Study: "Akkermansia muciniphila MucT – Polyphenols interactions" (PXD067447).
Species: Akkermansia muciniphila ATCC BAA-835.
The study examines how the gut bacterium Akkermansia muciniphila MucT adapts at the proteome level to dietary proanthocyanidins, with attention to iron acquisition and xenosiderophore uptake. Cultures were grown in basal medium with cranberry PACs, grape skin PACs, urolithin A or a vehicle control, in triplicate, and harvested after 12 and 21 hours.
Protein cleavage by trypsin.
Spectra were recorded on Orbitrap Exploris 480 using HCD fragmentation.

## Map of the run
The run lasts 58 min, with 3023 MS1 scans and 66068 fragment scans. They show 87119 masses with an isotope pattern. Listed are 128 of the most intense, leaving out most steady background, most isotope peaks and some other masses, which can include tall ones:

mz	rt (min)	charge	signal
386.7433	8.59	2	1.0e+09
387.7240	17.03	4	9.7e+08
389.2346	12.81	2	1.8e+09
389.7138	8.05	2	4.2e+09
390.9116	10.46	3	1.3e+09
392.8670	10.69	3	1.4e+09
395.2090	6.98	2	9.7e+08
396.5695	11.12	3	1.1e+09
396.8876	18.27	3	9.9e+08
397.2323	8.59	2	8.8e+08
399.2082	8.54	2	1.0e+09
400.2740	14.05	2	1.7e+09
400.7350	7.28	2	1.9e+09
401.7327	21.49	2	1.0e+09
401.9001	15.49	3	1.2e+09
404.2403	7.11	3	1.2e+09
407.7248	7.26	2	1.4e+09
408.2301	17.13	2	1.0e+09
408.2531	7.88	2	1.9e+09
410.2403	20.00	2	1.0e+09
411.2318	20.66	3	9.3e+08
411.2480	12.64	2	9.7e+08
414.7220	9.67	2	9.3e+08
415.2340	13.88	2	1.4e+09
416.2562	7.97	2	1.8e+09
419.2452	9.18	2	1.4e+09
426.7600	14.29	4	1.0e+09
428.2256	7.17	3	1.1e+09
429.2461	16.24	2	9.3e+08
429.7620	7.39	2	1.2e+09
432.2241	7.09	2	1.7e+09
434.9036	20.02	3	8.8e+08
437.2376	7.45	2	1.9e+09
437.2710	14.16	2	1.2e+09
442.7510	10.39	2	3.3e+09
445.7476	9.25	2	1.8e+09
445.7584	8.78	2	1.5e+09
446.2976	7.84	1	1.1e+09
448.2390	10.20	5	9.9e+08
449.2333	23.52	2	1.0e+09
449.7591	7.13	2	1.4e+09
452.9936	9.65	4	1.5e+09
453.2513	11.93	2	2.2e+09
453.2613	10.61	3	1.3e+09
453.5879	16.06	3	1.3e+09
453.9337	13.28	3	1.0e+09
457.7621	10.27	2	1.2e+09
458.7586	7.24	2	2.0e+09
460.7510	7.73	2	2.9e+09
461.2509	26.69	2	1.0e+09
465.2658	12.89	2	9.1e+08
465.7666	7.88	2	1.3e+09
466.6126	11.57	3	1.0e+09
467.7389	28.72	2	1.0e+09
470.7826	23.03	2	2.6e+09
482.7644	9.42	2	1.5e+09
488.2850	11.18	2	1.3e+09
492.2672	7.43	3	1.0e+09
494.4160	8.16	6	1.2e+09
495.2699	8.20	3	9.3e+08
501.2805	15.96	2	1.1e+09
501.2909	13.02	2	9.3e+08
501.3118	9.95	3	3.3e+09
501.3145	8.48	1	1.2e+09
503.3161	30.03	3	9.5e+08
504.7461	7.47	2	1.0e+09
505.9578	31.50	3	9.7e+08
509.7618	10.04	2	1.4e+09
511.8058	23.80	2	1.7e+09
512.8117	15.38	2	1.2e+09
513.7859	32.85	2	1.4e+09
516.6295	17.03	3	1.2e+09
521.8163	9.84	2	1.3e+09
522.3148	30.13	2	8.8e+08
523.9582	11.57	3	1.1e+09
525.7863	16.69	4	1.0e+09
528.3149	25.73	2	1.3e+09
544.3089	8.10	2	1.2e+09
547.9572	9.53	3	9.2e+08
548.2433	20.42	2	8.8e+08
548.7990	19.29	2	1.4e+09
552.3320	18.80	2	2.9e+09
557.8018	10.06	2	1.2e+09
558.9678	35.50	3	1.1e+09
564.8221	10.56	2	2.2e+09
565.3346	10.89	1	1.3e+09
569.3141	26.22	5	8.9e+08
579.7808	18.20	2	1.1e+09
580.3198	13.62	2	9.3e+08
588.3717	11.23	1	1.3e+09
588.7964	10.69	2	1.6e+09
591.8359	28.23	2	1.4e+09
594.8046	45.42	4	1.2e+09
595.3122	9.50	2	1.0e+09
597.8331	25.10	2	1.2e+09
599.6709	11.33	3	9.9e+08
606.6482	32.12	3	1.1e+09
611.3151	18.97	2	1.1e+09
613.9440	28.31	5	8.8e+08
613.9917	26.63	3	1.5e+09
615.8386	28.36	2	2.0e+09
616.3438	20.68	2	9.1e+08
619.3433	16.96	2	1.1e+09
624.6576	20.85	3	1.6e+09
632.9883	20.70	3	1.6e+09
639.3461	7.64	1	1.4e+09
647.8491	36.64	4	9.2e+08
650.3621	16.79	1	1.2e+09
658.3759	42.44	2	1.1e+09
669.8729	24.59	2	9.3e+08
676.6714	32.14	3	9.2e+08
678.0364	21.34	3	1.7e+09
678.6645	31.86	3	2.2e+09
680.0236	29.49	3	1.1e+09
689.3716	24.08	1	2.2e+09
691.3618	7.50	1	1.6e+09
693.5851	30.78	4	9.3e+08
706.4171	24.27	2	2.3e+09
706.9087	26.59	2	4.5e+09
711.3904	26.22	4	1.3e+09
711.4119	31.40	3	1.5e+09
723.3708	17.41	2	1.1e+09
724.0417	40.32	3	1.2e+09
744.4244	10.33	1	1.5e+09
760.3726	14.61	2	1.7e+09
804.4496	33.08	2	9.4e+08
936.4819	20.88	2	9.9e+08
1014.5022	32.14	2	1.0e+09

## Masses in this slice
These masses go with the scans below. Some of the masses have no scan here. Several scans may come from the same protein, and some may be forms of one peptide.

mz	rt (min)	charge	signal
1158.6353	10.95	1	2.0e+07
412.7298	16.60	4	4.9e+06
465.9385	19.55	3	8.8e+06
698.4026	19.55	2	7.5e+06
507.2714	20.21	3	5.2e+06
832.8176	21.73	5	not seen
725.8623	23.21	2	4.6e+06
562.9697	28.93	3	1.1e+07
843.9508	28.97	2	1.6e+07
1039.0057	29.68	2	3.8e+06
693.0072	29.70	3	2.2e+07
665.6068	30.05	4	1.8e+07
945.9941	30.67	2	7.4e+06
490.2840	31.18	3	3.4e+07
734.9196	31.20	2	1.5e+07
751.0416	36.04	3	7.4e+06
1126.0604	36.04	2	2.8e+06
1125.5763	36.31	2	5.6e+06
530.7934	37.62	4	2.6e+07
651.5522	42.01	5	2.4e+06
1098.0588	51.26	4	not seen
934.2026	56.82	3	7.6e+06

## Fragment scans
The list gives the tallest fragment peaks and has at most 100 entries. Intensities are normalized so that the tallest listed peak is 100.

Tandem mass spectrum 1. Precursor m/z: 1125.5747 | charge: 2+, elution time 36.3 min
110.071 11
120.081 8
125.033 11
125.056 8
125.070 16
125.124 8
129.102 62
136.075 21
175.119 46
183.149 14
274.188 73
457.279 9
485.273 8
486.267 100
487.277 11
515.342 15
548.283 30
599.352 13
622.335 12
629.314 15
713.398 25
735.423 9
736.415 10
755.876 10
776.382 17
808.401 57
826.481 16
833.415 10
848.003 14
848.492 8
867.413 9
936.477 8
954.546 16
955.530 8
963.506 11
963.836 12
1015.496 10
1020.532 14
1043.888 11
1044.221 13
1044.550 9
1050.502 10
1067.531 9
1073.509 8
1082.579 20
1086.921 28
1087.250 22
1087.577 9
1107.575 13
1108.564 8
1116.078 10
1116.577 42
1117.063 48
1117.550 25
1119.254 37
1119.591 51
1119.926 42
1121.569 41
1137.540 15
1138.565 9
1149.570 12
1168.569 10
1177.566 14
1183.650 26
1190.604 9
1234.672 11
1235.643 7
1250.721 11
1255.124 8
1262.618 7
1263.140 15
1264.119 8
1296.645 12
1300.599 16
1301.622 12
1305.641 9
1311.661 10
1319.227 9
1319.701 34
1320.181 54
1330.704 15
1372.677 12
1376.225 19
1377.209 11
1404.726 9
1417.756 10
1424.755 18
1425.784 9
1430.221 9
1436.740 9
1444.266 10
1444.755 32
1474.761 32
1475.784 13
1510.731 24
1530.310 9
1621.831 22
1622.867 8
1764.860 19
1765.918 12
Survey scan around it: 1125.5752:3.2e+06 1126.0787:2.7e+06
Potential peptides:
1) KIEEEFGSFTQQLNIPDVR [99%]
From: Sulfate adenylyltransferase subunit 1 (cysN, B2URN7)
Assigned peaks:
mz,ion
175.119,y1 +R
274.188,y2 +V
486.267,y4 +PD
599.352,y5 +I
713.398,y6 +N
826.481,y7 +L
954.546,y8 +Q
1082.579,y9 +Q
1183.650,y10 +T
1330.704,y11 +F
1417.756,y12 +S
1474.761,y13 +G
1621.831,y14 +F
629.314,b5
776.382,b6 +F
833.415,b7 +G
1168.569,b10 +SFT
1764.860,b15
867.413,y15-NH3(2+)
1116.577,prec-H2O(2+)
1117.063,prec-NH3(2+)
120.081,imm(F)

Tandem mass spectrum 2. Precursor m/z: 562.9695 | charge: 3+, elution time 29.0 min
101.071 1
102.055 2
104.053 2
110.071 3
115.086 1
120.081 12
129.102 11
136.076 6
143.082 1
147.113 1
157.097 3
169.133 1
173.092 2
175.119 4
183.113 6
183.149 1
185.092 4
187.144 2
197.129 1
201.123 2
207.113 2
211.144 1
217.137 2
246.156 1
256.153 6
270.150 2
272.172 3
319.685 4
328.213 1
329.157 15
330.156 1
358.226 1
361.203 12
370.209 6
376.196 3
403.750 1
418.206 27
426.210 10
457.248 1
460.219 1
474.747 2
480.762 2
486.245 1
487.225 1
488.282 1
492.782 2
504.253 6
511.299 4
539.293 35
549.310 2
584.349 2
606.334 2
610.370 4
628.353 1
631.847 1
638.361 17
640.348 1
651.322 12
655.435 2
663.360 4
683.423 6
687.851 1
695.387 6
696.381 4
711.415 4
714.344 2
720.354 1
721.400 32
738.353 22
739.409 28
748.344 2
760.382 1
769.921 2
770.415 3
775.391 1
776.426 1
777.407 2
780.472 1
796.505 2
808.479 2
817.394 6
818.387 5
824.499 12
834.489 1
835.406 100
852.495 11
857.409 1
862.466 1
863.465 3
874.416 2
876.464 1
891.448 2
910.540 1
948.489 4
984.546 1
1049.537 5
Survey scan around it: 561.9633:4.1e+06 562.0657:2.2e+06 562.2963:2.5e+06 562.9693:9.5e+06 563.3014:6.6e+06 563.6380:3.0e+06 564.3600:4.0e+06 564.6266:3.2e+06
Potential peptides:
1) RGDPIVTLPSFQNSR [99%]
From: Sulfate adenylyltransferase subunit 1 (cysN, B2URN7)
Assigned peaks:
mz,ion
175.119,y1 +R
376.196,y3 +NS
504.253,y4 +Q
651.322,y5 +F
738.353,y6 +S
835.406,y7 +P
418.206,y7(2+)
948.489,y8 +L
474.747,y8(2+)
1049.537,y9 +T
329.157,b3 +RGD
426.210,b4 +P
539.293,b5 +I
270.150,b5(2+)
638.361,b6 +V
319.685,b6(2+)
739.409,b7 +T
370.209,b7(2+)
852.495,b8 +L
486.245,y4-H2O
487.225,y4-NH3
817.394,y7-H2O
818.387,y7-NH3
721.400,b7-H2O
361.203,b7-H2O(2+)
834.489,b8-H2O
511.299,a5
610.370,a6
711.415,a7
824.499,a8
157.097,int PS-CO
183.113,int VT-H2O
183.149,int PI-CO
185.092,int PS
201.123,int VT
211.144,int PI
460.219,int PSFQ
101.071,imm(Q)
120.081,imm(F)

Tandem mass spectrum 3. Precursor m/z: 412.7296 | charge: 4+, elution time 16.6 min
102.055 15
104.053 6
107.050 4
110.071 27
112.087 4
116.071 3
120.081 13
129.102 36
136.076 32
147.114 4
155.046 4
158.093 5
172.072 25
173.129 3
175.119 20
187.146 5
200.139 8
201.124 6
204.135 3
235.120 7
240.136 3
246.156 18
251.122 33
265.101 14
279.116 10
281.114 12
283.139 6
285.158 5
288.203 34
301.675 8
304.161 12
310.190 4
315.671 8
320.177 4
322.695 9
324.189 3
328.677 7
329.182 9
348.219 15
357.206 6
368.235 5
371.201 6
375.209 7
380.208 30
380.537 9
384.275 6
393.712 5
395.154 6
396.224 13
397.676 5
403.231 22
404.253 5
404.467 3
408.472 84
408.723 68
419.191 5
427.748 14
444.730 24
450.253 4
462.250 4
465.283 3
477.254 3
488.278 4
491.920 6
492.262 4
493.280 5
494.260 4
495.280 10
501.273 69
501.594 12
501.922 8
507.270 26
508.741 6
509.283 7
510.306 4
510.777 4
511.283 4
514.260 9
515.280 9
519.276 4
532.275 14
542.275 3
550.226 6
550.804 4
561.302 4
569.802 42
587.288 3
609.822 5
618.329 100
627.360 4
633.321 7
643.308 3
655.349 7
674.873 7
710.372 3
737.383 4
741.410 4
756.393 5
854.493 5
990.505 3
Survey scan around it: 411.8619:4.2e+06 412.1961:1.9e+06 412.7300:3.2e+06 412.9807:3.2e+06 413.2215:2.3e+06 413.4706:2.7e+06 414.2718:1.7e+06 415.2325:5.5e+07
Potential peptides:
1) KGNLPHIEDRLEAR [99%]
From: Sulfate adenylyltransferase subunit 1 (cysN, B2URN7)
Assigned peaks:
mz,ion
175.119,y1 +R
246.156,y2 +A
488.278,y4 +LE
322.695,y5(2+) +R
380.208,y6(2+) +D
444.730,y7(2+) +E
501.273,y8(2+) +I
569.802,y9(2+) +H
618.329,y10(2+) +P
674.873,y11(2+) +L
450.253,y11(3+)
507.270,y13(3+) +GN
510.306,b5
158.093,y1-NH3
627.360,y5-NH3
371.201,y6-H2O(2+)
492.262,y8-H2O(2+)
283.139,b3-NH3
396.224,b4-NH3
493.280,b5-NH3
315.671,b6-NH3(2+)
408.472,prec-NH3(4+)
172.072,int GN
235.120,int PH
285.158,int GNL
514.260,int IEDR
102.055,imm(E)
110.071,imm(H)
112.087,imm(R-NH3)
408.723,prec-NH3(4+)+i

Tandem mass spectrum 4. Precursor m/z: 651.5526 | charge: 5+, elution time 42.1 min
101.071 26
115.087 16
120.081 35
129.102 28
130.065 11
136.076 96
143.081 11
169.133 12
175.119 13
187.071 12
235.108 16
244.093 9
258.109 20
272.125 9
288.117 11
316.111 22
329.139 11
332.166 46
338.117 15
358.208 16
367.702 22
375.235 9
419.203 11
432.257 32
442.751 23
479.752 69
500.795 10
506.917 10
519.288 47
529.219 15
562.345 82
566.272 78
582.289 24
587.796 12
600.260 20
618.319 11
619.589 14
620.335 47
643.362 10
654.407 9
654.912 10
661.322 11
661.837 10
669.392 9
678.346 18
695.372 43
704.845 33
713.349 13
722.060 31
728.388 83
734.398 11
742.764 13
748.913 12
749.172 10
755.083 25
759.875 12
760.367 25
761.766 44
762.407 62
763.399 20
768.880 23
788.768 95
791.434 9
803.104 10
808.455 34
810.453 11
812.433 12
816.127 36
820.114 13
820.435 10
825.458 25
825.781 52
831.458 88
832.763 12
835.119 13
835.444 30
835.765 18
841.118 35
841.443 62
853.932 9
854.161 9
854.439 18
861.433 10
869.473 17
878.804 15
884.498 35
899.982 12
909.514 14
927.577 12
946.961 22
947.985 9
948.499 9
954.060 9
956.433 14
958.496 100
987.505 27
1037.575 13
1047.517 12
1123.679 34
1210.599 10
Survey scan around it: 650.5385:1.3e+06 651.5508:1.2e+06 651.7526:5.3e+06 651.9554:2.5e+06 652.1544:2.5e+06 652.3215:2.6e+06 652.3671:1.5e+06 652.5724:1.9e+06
Potential peptides:
1) DFRFPVQTVIRPNLDFRGFAGSITSGSIR [99%]
From: Sulfate adenylyltransferase subunit 1 (cysN, B2URN7)
Assigned peaks:
mz,ion
175.119,y1 +R
375.235,y3 +SI
432.257,y4 +G
519.288,y5 +S
620.335,y6 +T
728.388,y14(2+)
947.985,y18(2+)
722.060,y20(3+) +IR
755.083,y21(3+) +V
788.768,y22(3+) +T
831.458,y23(3+) +Q
419.203,b3 +DFR
566.272,b4 +F
332.166,b5(2+) +P
899.982,b15(2+)
878.804,b23(3+)
358.208,y3-NH3
235.108,a2
101.071,imm(Q)
120.081,imm(F)
Likely also present: APENGILLYGGYVADKWVAIPVAEKLKPGGK [z=5] - b6 582.289, b7 695.372, b8 808.455, y11 1123.679

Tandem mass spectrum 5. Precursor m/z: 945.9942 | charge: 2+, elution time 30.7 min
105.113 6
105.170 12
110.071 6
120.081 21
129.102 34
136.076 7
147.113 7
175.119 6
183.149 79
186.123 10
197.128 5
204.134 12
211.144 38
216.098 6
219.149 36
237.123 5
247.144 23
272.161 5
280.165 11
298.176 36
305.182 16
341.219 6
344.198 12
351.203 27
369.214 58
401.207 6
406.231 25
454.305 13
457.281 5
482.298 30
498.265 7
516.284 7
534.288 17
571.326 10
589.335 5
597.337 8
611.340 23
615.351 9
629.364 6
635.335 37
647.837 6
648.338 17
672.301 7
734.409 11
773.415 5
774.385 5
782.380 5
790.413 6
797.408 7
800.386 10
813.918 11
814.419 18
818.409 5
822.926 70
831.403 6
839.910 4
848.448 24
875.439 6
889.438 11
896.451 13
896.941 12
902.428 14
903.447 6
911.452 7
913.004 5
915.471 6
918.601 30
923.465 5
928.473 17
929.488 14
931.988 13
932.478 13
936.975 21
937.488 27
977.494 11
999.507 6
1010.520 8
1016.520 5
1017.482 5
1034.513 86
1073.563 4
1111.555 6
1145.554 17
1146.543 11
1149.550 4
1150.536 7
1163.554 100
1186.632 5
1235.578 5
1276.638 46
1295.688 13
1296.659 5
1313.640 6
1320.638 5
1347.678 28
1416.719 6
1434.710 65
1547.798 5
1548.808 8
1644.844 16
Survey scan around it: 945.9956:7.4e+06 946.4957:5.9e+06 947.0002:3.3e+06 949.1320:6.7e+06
Potential peptides:
1) FVPISAIEGENVTQTTGK [99%]
From: Sulfate adenylyltransferase subunit 1 (cysN, B2URN7)
Assigned peaks:
mz,ion
147.113,y1 +K
204.134,y2 +G
305.182,y3 +T
406.231,y4 +T
534.288,y5 +Q
635.335,y6 +T
734.409,y7 +V
848.448,y8 +N
977.494,y9 +E
1034.513,y10 +G
1163.554,y11 +E
1276.638,y12 +I
1347.678,y13 +A
1434.710,y14 +S
1547.798,y15 +I
1644.844,y16 +P
822.926,y16(2+)
247.144,b2 +FV
344.198,b3 +P
457.281,b4 +I
615.351,b6 +SA
129.102,y1-H2O
186.123,y2-H2O
1017.482,y10-NH3
1145.554,y11-H2O
813.918,y16-H2O(2+)
814.419,y16-NH3(2+)
597.337,b6-H2O
219.149,a2
937.488,prec-NH3(2+)
183.149,int PI-CO
197.128,int VP
211.144,int PI
272.161,int ISA
280.165,int PIS-H2O
298.176,int PIS
369.214,int PISA
482.298,int PISAI
611.340,int PISAIE
120.081,imm(F)
1548.808,y15+i

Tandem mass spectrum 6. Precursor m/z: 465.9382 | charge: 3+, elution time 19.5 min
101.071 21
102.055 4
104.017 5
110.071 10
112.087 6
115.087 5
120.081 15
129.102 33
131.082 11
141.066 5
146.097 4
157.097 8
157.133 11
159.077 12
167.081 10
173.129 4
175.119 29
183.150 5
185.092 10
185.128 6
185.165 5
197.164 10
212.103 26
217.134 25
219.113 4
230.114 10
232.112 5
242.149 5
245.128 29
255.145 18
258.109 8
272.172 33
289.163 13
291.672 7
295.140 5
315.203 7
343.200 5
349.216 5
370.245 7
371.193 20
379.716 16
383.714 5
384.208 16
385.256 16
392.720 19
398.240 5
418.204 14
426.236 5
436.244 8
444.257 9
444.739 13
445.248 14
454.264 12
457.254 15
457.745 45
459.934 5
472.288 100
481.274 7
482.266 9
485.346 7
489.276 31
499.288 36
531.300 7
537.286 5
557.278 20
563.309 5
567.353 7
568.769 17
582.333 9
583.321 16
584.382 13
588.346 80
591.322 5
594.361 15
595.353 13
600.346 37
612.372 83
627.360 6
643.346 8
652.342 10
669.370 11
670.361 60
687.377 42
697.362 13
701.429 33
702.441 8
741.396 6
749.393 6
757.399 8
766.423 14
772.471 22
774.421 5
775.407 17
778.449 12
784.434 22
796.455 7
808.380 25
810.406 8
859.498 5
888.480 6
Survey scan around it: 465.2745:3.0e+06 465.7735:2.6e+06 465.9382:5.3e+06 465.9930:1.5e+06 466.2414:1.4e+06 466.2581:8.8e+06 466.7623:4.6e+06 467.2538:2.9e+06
Potential peptides:
1) KLQELPSQSLPR [99%]
From: DNA repair protein RadC (Amuc_1231, B2URH1)
Assigned peaks:
mz,ion
175.119,y1 +R
272.172,y2 +P
385.256,y3 +L
472.288,y4 +S
600.346,y5 +Q
687.377,y6 +S
784.434,y7 +P
392.720,y7(2+)
370.245,b3 +KLQ
499.288,b4 +E
612.372,b5 +L
796.455,b7 +PS
255.145,y2-NH3
582.333,y5-H2O
583.321,y5-NH3
291.672,y5-H2O(2+)
669.370,y6-H2O
766.423,y7-H2O
383.714,y7-H2O(2+)
384.208,y7-NH3(2+)
481.274,b4-H2O
482.266,b4-NH3
594.361,b5-H2O
778.449,b7-H2O
459.934,prec-H2O(3+)
157.097,int PS-CO
167.081,int PS-H2O
185.092,int PS
230.114,int QE-CO
242.149,int LQ
258.109,int QE
371.193,int LQE
426.236,int LPSQ
101.071,imm(Q)
102.055,imm(E)
112.087,imm(R-NH3)

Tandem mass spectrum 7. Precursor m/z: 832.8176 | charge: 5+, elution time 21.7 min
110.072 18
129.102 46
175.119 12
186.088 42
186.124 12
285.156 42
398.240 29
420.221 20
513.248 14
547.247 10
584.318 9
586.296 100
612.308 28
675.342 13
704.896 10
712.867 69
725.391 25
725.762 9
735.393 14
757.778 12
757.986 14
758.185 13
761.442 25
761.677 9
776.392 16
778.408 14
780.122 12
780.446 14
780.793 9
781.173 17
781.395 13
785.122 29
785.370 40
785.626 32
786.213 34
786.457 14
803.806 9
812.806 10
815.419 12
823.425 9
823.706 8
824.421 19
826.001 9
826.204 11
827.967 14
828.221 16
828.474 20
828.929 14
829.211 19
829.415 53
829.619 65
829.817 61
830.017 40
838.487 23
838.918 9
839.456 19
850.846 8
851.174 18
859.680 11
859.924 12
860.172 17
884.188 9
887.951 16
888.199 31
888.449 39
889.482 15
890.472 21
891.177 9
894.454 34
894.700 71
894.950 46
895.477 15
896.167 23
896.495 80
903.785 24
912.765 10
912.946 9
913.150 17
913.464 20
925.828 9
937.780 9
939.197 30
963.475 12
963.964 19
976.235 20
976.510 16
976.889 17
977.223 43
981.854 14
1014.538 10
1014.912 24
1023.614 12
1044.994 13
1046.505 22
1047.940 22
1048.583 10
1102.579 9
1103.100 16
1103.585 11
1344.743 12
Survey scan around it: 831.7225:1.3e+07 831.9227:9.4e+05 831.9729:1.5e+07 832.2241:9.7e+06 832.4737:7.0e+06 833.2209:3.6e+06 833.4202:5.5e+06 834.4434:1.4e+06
Potential peptides:
1) FLDHVIIGKPTETTNKNYYSYNHPGGDRLKDPGQER [90%]
From: DNA repair protein RadC (Amuc_1231, B2URH1)
Assigned peaks:
mz,ion
175.119,y1 +R
586.296,y5
829.415,y7 +KD
712.867,y13(2+)
781.395,y14(2+) +H
963.475,y17(2+) +SYN
1044.994,y18(2+) +Y
1046.505,y27(3+)
757.778,y33(5+)
780.793,y34(5+) +D
513.248,b4
612.308,b5 +V
725.391,b6 +I
838.487,b7 +I
1023.614,b9 +GK
889.482,b16-NH3(2+)
584.318,a5
829.211,prec-H2O(5+)
110.072,imm(H)
Likely also present: GQVIIKPGTVKPHKNFKAEVYVLTKEEGGR [z=4] - b2 186.088, b3 285.156, b4 398.240, y5 547.247, y6 675.342, y7 776.392

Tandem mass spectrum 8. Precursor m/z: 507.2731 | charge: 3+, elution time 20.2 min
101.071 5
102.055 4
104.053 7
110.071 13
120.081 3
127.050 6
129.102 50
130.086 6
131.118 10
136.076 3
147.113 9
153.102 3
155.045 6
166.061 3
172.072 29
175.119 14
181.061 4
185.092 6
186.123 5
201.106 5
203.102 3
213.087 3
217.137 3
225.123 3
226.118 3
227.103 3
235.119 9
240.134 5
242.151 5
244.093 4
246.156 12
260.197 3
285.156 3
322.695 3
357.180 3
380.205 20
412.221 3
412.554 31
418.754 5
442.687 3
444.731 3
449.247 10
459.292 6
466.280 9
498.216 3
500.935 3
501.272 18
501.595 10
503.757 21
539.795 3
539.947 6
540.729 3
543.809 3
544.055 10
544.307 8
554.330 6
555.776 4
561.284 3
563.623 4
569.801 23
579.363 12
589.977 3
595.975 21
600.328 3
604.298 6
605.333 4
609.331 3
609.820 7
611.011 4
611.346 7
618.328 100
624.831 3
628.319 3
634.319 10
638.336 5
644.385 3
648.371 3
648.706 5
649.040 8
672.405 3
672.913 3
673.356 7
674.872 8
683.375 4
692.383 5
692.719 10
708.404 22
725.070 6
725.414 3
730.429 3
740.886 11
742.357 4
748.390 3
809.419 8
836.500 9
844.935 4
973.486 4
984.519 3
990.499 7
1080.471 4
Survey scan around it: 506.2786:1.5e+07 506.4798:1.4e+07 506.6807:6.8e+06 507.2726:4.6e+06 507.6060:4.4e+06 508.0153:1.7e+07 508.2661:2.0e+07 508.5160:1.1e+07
Relative to scan 3, the neutral mass is about 128.09 Da lighter. Shared peaks include that scan's y2, y5(2+), y6(2+), y7(2+), y8(2+), y9(2+), y10(2+) and y11(2+).
Potential peptides:
1) GNLPHIEDRLEAR [99%]
From: Sulfate adenylyltransferase subunit 1 (cysN, B2URN7)
Assigned peaks:
mz,ion
175.119,y1 +R
246.156,y2 +A
644.385,y5 +RLE
322.695,y5(2+)
380.205,y6(2+) +D
444.731,y7(2+) +E
501.272,y8(2+) +I
569.801,y9(2+) +H
618.328,y10(2+) +P
412.554,y10(3+)
674.872,y11(2+) +L
172.072,b2 +GN
285.156,b3 +L
984.519,y8-NH3
561.284,y9-NH3(2+)
609.331,y10-H2O(2+)
609.820,y10-NH3(2+)
155.045,b2-NH3
501.595,prec-NH3(3+)
102.055,imm(E)
110.071,imm(H)
Likely also present: KDPAHDEESALKEIYKR [z=4] - b4 412.221, y3 466.280, y4 579.363, y5 708.404, y6 836.500

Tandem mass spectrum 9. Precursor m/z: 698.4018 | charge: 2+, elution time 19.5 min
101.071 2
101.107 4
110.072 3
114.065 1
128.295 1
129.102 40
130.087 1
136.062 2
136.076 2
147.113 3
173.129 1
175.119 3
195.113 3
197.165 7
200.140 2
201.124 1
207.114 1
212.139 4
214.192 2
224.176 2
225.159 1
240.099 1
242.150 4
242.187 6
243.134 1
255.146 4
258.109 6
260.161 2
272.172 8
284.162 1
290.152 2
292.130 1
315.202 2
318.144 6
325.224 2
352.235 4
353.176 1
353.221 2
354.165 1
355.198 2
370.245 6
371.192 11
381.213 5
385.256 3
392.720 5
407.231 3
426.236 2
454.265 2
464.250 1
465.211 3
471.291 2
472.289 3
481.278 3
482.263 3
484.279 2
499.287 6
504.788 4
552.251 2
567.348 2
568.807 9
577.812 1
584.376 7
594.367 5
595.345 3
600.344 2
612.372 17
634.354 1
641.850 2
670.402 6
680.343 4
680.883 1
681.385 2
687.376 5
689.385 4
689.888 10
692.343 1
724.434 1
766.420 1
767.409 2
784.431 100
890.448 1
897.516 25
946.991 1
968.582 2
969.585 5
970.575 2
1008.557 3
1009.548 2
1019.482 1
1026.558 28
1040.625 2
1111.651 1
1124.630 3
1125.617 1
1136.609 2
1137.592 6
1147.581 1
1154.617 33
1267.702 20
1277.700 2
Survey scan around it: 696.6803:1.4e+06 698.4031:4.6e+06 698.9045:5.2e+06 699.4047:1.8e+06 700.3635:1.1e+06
The same neutral mass as scan 6, in a different charge state and at about the same time. Shared peaks include scan 6's y1, y2, y3, y4, y5, y6, y7 and y7(2+).
Potential peptides:
1) KLQELPSQSLPR [99%]
From: DNA repair protein RadC (Amuc_1231, B2URH1)
Assigned peaks:
mz,ion
175.119,y1 +R
272.172,y2 +P
385.256,y3 +L
472.289,y4 +S
600.344,y5 +Q
687.376,y6 +S
784.431,y7 +P
392.720,y7(2+)
897.516,y8 +L
1026.558,y9 +E
1154.617,y10 +Q
577.812,y10(2+)
1267.702,y11 +L
634.354,y11(2+)
242.187,b2 +KL
370.245,b3 +Q
499.287,b4 +E
612.372,b5 +L
1124.630,b10
255.146,y2-NH3
766.420,y7-H2O
767.409,y7-NH3
1136.609,y10-H2O
1137.592,y10-NH3
568.807,y10-H2O(2+)
224.176,b2-H2O
225.159,b2-NH3
352.235,b3-H2O
353.221,b3-NH3
481.278,b4-H2O
482.263,b4-NH3
594.367,b5-H2O
595.345,b5-NH3
101.107,a1
214.192,a2
471.291,a4
584.376,a5
689.888,prec-NH3(2+)
173.129,int SL-CO
201.124,int SL
240.099,int QE-H2O
242.150,int LQ
243.134,int EL
258.109,int QE
371.192,int LQE
484.279,int LQEL
101.071,imm(Q)
Likely also present: SPVAAPESAVPKLK [z=2] - y1 147.113, b3 284.162, b4 355.198, b5 426.236, y9 968.582

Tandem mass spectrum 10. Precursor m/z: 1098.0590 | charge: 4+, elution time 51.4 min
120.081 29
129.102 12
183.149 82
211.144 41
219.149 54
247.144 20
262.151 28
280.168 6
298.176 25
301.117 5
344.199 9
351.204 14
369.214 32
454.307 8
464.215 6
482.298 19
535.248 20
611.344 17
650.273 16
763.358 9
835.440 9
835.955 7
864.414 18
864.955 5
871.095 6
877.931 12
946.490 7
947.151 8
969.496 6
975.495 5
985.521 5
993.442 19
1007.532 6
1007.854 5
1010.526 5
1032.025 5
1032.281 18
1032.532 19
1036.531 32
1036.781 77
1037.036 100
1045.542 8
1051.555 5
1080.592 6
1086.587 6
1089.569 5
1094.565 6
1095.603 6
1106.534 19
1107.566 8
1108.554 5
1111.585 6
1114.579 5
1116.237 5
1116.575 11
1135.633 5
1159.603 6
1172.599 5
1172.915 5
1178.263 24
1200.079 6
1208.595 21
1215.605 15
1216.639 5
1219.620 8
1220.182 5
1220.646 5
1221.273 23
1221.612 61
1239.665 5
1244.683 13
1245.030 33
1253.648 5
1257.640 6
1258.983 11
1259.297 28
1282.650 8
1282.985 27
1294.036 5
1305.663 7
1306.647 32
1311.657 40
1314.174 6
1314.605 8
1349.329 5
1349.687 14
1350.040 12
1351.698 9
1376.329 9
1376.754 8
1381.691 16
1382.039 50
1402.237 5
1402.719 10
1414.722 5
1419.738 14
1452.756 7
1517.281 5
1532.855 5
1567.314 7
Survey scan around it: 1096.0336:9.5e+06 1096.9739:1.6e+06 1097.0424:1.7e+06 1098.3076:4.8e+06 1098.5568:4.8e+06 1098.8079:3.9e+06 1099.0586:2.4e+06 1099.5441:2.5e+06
Potential peptides:
1) FVPISAIEGENVTQTTGKTPWYQGDHLLSILETLDASDSR [99%]
From: Sulfate adenylyltransferase subunit 1 (cysN, B2URN7)
Assigned peaks:
mz,ion
262.151,y2 +SR
464.215,y4 +SD
535.248,y5 +A
650.273,y6 +D
763.358,y7 +L
864.414,y8 +T
993.442,y9 +E
1106.534,y10 +L
1219.620,y11 +I
1306.647,y12 +S
1419.738,y13 +L
835.440,y15(2+) +HL
1208.595,y21(2+)
1351.698,y24(2+) +GKT
1116.237,y30(3+)
1178.263,y32(3+) +GE
1221.273,y33(3+) +E
1282.650,y35(3+) +AI
1311.657,y36(3+) +S
1349.329,y37(3+) +I
1381.691,y38(3+) +P
1414.722,y39(3+) +V
247.144,b2 +FV
344.199,b3 +P
1402.719,y13-NH3
1200.079,y21-NH3(2+)
1314.174,y23-H2O(2+)
219.149,a2
280.168,int PIS-H2O
298.176,int PIS
301.117,int GEN
369.214,int PISA
482.298,int PISAI
611.344,int PISAIE
120.081,imm(F)
1116.575,y30(3+)+i
1221.612,y33(3+)+i
1282.985,y35(3+)+i

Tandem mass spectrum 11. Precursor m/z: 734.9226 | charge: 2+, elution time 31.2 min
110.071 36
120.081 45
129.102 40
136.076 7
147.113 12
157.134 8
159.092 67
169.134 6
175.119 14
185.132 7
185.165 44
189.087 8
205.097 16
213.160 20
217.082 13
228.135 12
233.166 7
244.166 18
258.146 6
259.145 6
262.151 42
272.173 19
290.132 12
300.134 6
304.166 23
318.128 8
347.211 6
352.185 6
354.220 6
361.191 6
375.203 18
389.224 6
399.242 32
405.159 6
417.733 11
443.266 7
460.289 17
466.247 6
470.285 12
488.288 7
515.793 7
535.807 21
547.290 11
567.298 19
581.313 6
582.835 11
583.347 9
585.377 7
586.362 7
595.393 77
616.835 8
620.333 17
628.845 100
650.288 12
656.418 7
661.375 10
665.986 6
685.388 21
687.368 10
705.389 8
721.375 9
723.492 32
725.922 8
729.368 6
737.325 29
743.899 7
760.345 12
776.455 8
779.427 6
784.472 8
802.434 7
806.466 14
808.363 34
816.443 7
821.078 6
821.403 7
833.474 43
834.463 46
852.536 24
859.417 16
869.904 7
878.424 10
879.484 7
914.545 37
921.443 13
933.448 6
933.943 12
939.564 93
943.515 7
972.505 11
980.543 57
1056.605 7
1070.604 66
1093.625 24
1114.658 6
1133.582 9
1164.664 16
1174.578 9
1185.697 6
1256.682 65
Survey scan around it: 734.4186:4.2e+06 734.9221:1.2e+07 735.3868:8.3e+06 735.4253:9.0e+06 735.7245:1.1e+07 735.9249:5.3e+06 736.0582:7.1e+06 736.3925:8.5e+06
Potential peptides:
1) VIWMSEKPLLPR [99%]
From: Sulfate adenylyltransferase subunit 1 (cysN, B2URN7)
Assigned peaks:
mz,ion
175.119,y1 +R
272.173,y2 +P
595.393,y5 +PLL
723.492,y6 +K
852.536,y7 +E
939.564,y8 +S
470.285,y8(2+)
1070.604,y9 +M
535.807,y9(2+)
1256.682,y10 +W
628.845,y10(2+)
685.388,y11(2+) +I
213.160,b2 +VI
399.242,b3 +W
620.333,y10-NH3(2+)
185.165,a2
725.922,prec-H2O(2+)
189.087,int SE-CO
217.082,int SE
258.146,int EK
290.132,int WM-CO
318.128,int WM
405.159,int WMS
159.092,imm(W)
Likely also present: EAHRLNIPVCVLVDTNADPK [z=3] - y1 147.113, y2 244.166, b6 721.375, y7 760.345, b7 834.463, y8 859.417, y9 972.505, y11 1174.578

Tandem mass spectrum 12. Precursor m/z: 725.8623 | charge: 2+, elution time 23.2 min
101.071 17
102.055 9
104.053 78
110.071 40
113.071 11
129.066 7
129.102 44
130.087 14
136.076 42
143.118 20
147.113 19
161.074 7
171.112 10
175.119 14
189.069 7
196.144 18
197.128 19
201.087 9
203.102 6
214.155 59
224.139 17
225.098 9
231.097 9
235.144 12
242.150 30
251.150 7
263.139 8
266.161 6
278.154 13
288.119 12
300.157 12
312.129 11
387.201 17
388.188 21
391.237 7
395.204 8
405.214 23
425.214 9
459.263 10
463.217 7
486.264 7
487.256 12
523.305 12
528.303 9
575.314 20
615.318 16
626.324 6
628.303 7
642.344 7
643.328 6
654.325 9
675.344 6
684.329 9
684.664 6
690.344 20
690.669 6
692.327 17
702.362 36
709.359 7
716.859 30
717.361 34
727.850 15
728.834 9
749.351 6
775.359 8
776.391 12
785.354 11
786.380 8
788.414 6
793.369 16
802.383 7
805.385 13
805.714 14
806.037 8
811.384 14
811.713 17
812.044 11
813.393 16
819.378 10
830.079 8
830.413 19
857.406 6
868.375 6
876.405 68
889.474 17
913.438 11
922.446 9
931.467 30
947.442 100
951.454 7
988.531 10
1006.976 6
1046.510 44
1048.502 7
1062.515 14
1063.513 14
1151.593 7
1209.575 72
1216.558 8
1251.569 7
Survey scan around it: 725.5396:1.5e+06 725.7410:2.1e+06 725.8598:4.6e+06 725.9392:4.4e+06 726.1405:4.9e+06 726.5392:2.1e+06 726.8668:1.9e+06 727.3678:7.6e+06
Potential peptides:
1) QIYVAGEDSELAR [99%]
From: Sulfate adenylyltransferase subunit 1 (cysN, B2URN7)
Assigned peaks:
mz,ion
175.119,y1 +R
690.344,y6
819.378,y7 +E
947.442,y9 +AG
1046.510,y10 +V
1209.575,y11 +Y
242.150,b2 +QI
405.214,b3 +Y
575.314,b5 +VA
876.405,b8 +GED
224.139,b2-H2O
387.201,b3-H2O
388.188,b3-NH3
486.264,b4-H2O
487.256,b4-NH3
615.318,b6-NH3
101.071,a1
214.155,a2
716.859,prec-H2O(2+)
129.066,int AG
235.144,int YV-CO
263.139,int YV
102.055,imm(E)
136.076,imm(Y)
717.361,prec-H2O(2+)+i
Likely also present: GLSHKHQSQNHEAMKEIGMTEGMMTQSSHLMK [z=5] - y1 147.113, b2 171.112, y2 278.154, y3 391.237, b4 395.204, y6 702.362, b7 788.414, y7 830.413, y8 931.467

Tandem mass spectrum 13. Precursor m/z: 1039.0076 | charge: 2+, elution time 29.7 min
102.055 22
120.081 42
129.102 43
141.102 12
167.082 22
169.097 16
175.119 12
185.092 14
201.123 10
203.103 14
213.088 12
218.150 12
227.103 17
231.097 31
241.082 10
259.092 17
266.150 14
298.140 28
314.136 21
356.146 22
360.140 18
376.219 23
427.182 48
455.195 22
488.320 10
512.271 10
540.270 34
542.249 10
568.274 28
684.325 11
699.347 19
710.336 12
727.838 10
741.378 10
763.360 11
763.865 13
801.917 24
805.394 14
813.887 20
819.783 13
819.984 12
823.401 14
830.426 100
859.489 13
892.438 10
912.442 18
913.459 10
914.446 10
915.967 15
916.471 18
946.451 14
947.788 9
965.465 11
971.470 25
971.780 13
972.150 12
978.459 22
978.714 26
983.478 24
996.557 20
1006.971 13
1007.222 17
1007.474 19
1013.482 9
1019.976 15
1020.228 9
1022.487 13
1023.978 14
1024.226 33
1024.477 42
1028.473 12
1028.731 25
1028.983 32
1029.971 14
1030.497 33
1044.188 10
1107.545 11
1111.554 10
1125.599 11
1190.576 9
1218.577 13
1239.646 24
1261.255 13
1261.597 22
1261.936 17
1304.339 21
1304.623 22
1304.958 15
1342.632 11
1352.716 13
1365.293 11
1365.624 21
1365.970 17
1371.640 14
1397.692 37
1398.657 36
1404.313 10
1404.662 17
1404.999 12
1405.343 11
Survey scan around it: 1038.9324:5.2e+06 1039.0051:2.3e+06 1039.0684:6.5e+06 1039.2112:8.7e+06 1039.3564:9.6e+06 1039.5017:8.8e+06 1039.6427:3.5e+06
Potential peptides:
1) MDIDSYLNEHENKSLLR [90%]
From: Sulfate adenylyltransferase subunit 1 (cysN, B2URN7)
Assigned peaks:
mz,ion
175.119,y1 +R
488.320,y4 +SLL
859.489,y7 +ENK
996.557,y8 +H
1125.599,y9 +E
1239.646,y10 +N
1352.716,y11 +L
801.917,y13(2+) +SY
915.967,y15(2+) +ID
1030.497,prec-NH3(2+)
102.055,imm(E)
916.471,y15(2+)+i

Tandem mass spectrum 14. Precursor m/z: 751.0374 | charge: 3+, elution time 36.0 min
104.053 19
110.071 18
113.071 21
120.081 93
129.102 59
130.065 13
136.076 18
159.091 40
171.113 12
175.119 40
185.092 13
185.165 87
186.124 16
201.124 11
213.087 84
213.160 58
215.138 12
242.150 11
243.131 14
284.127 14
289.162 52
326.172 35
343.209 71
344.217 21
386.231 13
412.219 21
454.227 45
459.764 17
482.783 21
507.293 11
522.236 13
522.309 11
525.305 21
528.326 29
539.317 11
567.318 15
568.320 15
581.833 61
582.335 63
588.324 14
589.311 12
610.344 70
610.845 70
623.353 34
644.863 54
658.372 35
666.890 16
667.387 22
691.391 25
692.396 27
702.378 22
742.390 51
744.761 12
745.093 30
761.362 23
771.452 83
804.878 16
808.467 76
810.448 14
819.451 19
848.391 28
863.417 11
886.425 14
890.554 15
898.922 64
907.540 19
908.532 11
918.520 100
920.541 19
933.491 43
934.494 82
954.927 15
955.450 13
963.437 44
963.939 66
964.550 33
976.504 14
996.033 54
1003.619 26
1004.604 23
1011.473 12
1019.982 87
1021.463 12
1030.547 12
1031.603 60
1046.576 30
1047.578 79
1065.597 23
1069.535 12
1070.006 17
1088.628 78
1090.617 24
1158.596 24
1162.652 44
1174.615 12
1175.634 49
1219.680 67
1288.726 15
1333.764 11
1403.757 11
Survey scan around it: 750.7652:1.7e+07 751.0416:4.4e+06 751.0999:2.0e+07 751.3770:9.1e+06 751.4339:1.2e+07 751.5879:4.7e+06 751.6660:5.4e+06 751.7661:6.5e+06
Potential peptides:
1) IVLETSSPLFYDYYRDNR [99%]
From: Sulfate adenylyltransferase subunit 1 (cysN, B2URN7)
Assigned peaks:
mz,ion
175.119,y1 +R
289.162,y2 +N
886.425,y6
761.362,y11(2+)
804.878,y12(2+) +S
848.391,y13(2+) +S
898.922,y14(2+) +T
963.437,y15(2+) +E
1019.982,y16(2+) +L
213.160,b2 +IV
954.927,y15-NH3(2+)
1011.473,y16-NH3(2+)
185.165,a2
120.081,imm(F)
136.076,imm(Y)
963.939,y15(2+)+i

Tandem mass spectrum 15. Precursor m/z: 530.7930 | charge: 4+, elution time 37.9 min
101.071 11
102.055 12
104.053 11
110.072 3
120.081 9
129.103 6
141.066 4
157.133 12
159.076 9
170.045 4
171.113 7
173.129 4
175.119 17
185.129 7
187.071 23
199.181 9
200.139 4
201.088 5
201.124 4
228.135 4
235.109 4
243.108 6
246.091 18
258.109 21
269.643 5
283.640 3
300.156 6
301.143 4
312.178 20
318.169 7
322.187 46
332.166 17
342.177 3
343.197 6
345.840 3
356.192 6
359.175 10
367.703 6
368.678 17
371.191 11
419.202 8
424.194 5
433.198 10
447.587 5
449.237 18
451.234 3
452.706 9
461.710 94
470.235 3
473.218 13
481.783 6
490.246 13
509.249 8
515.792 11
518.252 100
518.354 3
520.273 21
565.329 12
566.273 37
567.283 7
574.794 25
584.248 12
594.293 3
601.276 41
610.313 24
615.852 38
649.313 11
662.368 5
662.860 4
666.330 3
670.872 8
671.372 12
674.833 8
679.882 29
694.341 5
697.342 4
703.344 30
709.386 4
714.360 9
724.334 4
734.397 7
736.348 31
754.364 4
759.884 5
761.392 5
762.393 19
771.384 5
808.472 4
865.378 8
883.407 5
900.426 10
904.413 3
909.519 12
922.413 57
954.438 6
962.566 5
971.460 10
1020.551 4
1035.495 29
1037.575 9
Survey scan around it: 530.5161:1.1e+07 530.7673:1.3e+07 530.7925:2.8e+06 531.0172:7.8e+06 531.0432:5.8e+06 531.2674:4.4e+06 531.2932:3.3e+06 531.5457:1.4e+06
Compared with scan 4, this peptide measures about 1133.58 Da lighter. Recurring here: scan 4's b3, b4, b5(2+) and y1.
Potential peptides:
1) DFRFPVQTVIRPNLDFR [99%]
From: Sulfate adenylyltransferase subunit 1 (cysN, B2URN7)
Assigned peaks:
mz,ion
175.119,y1 +R
322.187,y2 +F
761.392,y6
515.792,y8(2+) +IR
565.329,y9(2+) +V
615.852,y10(2+) +T
679.882,y11(2+) +Q
419.202,b3 +DFR
566.273,b4 +F
283.640,b4(2+)
332.166,b5(2+) +P
762.393,b6 +V
670.872,y11-H2O(2+)
671.372,b11-H2O(2+)
235.109,a2
734.397,a6
101.071,imm(Q)
120.081,imm(F)
Likely also present: MNINQLGEAILGESEAHHR [z=4] - b2 246.091, y2 312.178, b3 359.175, y3 449.237, b4 473.218, y4 520.273, b5 601.276, y5 649.313, b6 714.360, y6 736.348, b7 771.384, b8 900.426, y8 922.413, b9 971.460, y9 1035.495

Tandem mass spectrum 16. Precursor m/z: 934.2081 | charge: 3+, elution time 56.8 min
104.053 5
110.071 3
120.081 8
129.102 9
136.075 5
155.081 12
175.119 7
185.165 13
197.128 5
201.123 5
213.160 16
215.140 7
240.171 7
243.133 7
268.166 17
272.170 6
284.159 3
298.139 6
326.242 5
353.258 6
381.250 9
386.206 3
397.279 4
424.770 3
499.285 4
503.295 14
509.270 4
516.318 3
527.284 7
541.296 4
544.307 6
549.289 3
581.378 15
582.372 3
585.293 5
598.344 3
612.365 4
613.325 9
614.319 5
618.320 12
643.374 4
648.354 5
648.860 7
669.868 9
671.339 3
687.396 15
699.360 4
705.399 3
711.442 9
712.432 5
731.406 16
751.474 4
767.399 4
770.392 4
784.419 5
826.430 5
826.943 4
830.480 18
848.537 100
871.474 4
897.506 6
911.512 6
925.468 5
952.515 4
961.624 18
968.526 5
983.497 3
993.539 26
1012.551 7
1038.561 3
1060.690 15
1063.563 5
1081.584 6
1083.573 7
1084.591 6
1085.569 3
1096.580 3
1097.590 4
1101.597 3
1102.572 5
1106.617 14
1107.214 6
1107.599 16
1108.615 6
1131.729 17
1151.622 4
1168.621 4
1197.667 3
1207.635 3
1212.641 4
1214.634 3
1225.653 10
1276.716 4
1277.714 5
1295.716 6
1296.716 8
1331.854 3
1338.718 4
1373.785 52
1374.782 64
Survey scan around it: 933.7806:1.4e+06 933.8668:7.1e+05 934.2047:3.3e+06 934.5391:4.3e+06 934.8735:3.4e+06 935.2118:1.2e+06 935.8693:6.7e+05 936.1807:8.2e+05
Potential peptides:
1) EIVNASGLLAEAGLMSIAVLPGLPVLPR [98%]
From: Sulfate adenylyltransferase subunit 1 (cysN, B2URN7)
Assigned peaks:
mz,ion
175.119,y1 +R
272.170,y2 +P
581.378,y5 +PVL
751.474,y7 +GL
848.537,y8 +P
424.770,y8(2+)
961.624,y9 +L
1060.690,y10 +V
1131.729,y11 +A
1331.854,y13 +SI
243.133,b2 +EI
527.284,b5 +VNA
614.319,b6 +S
671.339,b7 +G
784.419,b8 +L
897.506,b9 +L
968.526,b10 +A
1097.590,b11 +E
1168.621,b12 +A
1225.653,b13 +G
1338.718,b14 +L
509.270,b5-H2O
767.399,b8-NH3
1207.635,b13-H2O
215.140,a2
499.285,a5
268.166,int LPG
381.250,int AVLP
397.279,int IAVL
104.053,imm(M)

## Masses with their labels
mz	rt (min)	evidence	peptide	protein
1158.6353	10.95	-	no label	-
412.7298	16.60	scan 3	KGNLPHIEDRLEAR	cysN
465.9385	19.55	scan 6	KLQELPSQSLPR	DNA repair protein RadC (B2URH1)
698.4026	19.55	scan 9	KLQELPSQSLPR	DNA repair protein RadC (B2URH1)
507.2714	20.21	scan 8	GNLPHIEDRLEAR	cysN
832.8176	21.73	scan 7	FLDHVIIGKPTETTNKNYYSYNHPGGDRLKDPGQER	DNA repair protein RadC (B2URH1)
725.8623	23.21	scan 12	QIYVAGEDSELAR	cysN
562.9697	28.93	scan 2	RGDPIVTLPSFQNSR	cysN
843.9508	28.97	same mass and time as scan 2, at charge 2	RGDPIVTLPSFQNSR	cysN
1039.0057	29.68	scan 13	MDIDSYLNEHENKSLLR	cysN
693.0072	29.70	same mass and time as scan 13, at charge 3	MDIDSYLNEHENKSLLR	cysN
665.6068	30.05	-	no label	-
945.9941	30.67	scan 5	FVPISAIEGENVTQTTGK	cysN
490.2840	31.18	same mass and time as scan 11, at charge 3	VIWMSEKPLLPR	cysN
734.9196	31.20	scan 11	VIWMSEKPLLPR	cysN
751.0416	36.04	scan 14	IVLETSSPLFYDYYRDNR	cysN
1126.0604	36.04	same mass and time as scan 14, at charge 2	IVLETSSPLFYDYYRDNR	cysN
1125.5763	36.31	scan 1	KIEEEFGSFTQQLNIPDVR	cysN
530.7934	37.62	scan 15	DFRFPVQTVIRPNLDFR	cysN
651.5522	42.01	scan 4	DFRFPVQTVIRPNLDFRGFAGSITSGSIR	cysN
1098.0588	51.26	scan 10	FVPISAIEGENVTQTTGKTPWYQGDHLLSILETLDASDSR	cysN
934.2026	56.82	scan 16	EIVNASGLLAEAGLMSIAVLPGLPVLPR	cysN

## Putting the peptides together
- Scans 1, 2, 3, 4, 5, 8, 10, 11, 12, 13, 14, 15 and 16: 13 peptides of Sulfate adenylyltransferase subunit 1 (cysN, B2URN7). These scans cover residues 1-17, 171-229, 233-276, 315-340, 384-401, 457-469 and 503-530 of its 575 residues.
- Scans 6, 7 and 9: 2 peptides of DNA repair protein RadC (Amuc_1231, B2URH1). These scans cover residues 5-16 and 207-242 of its 246 residues.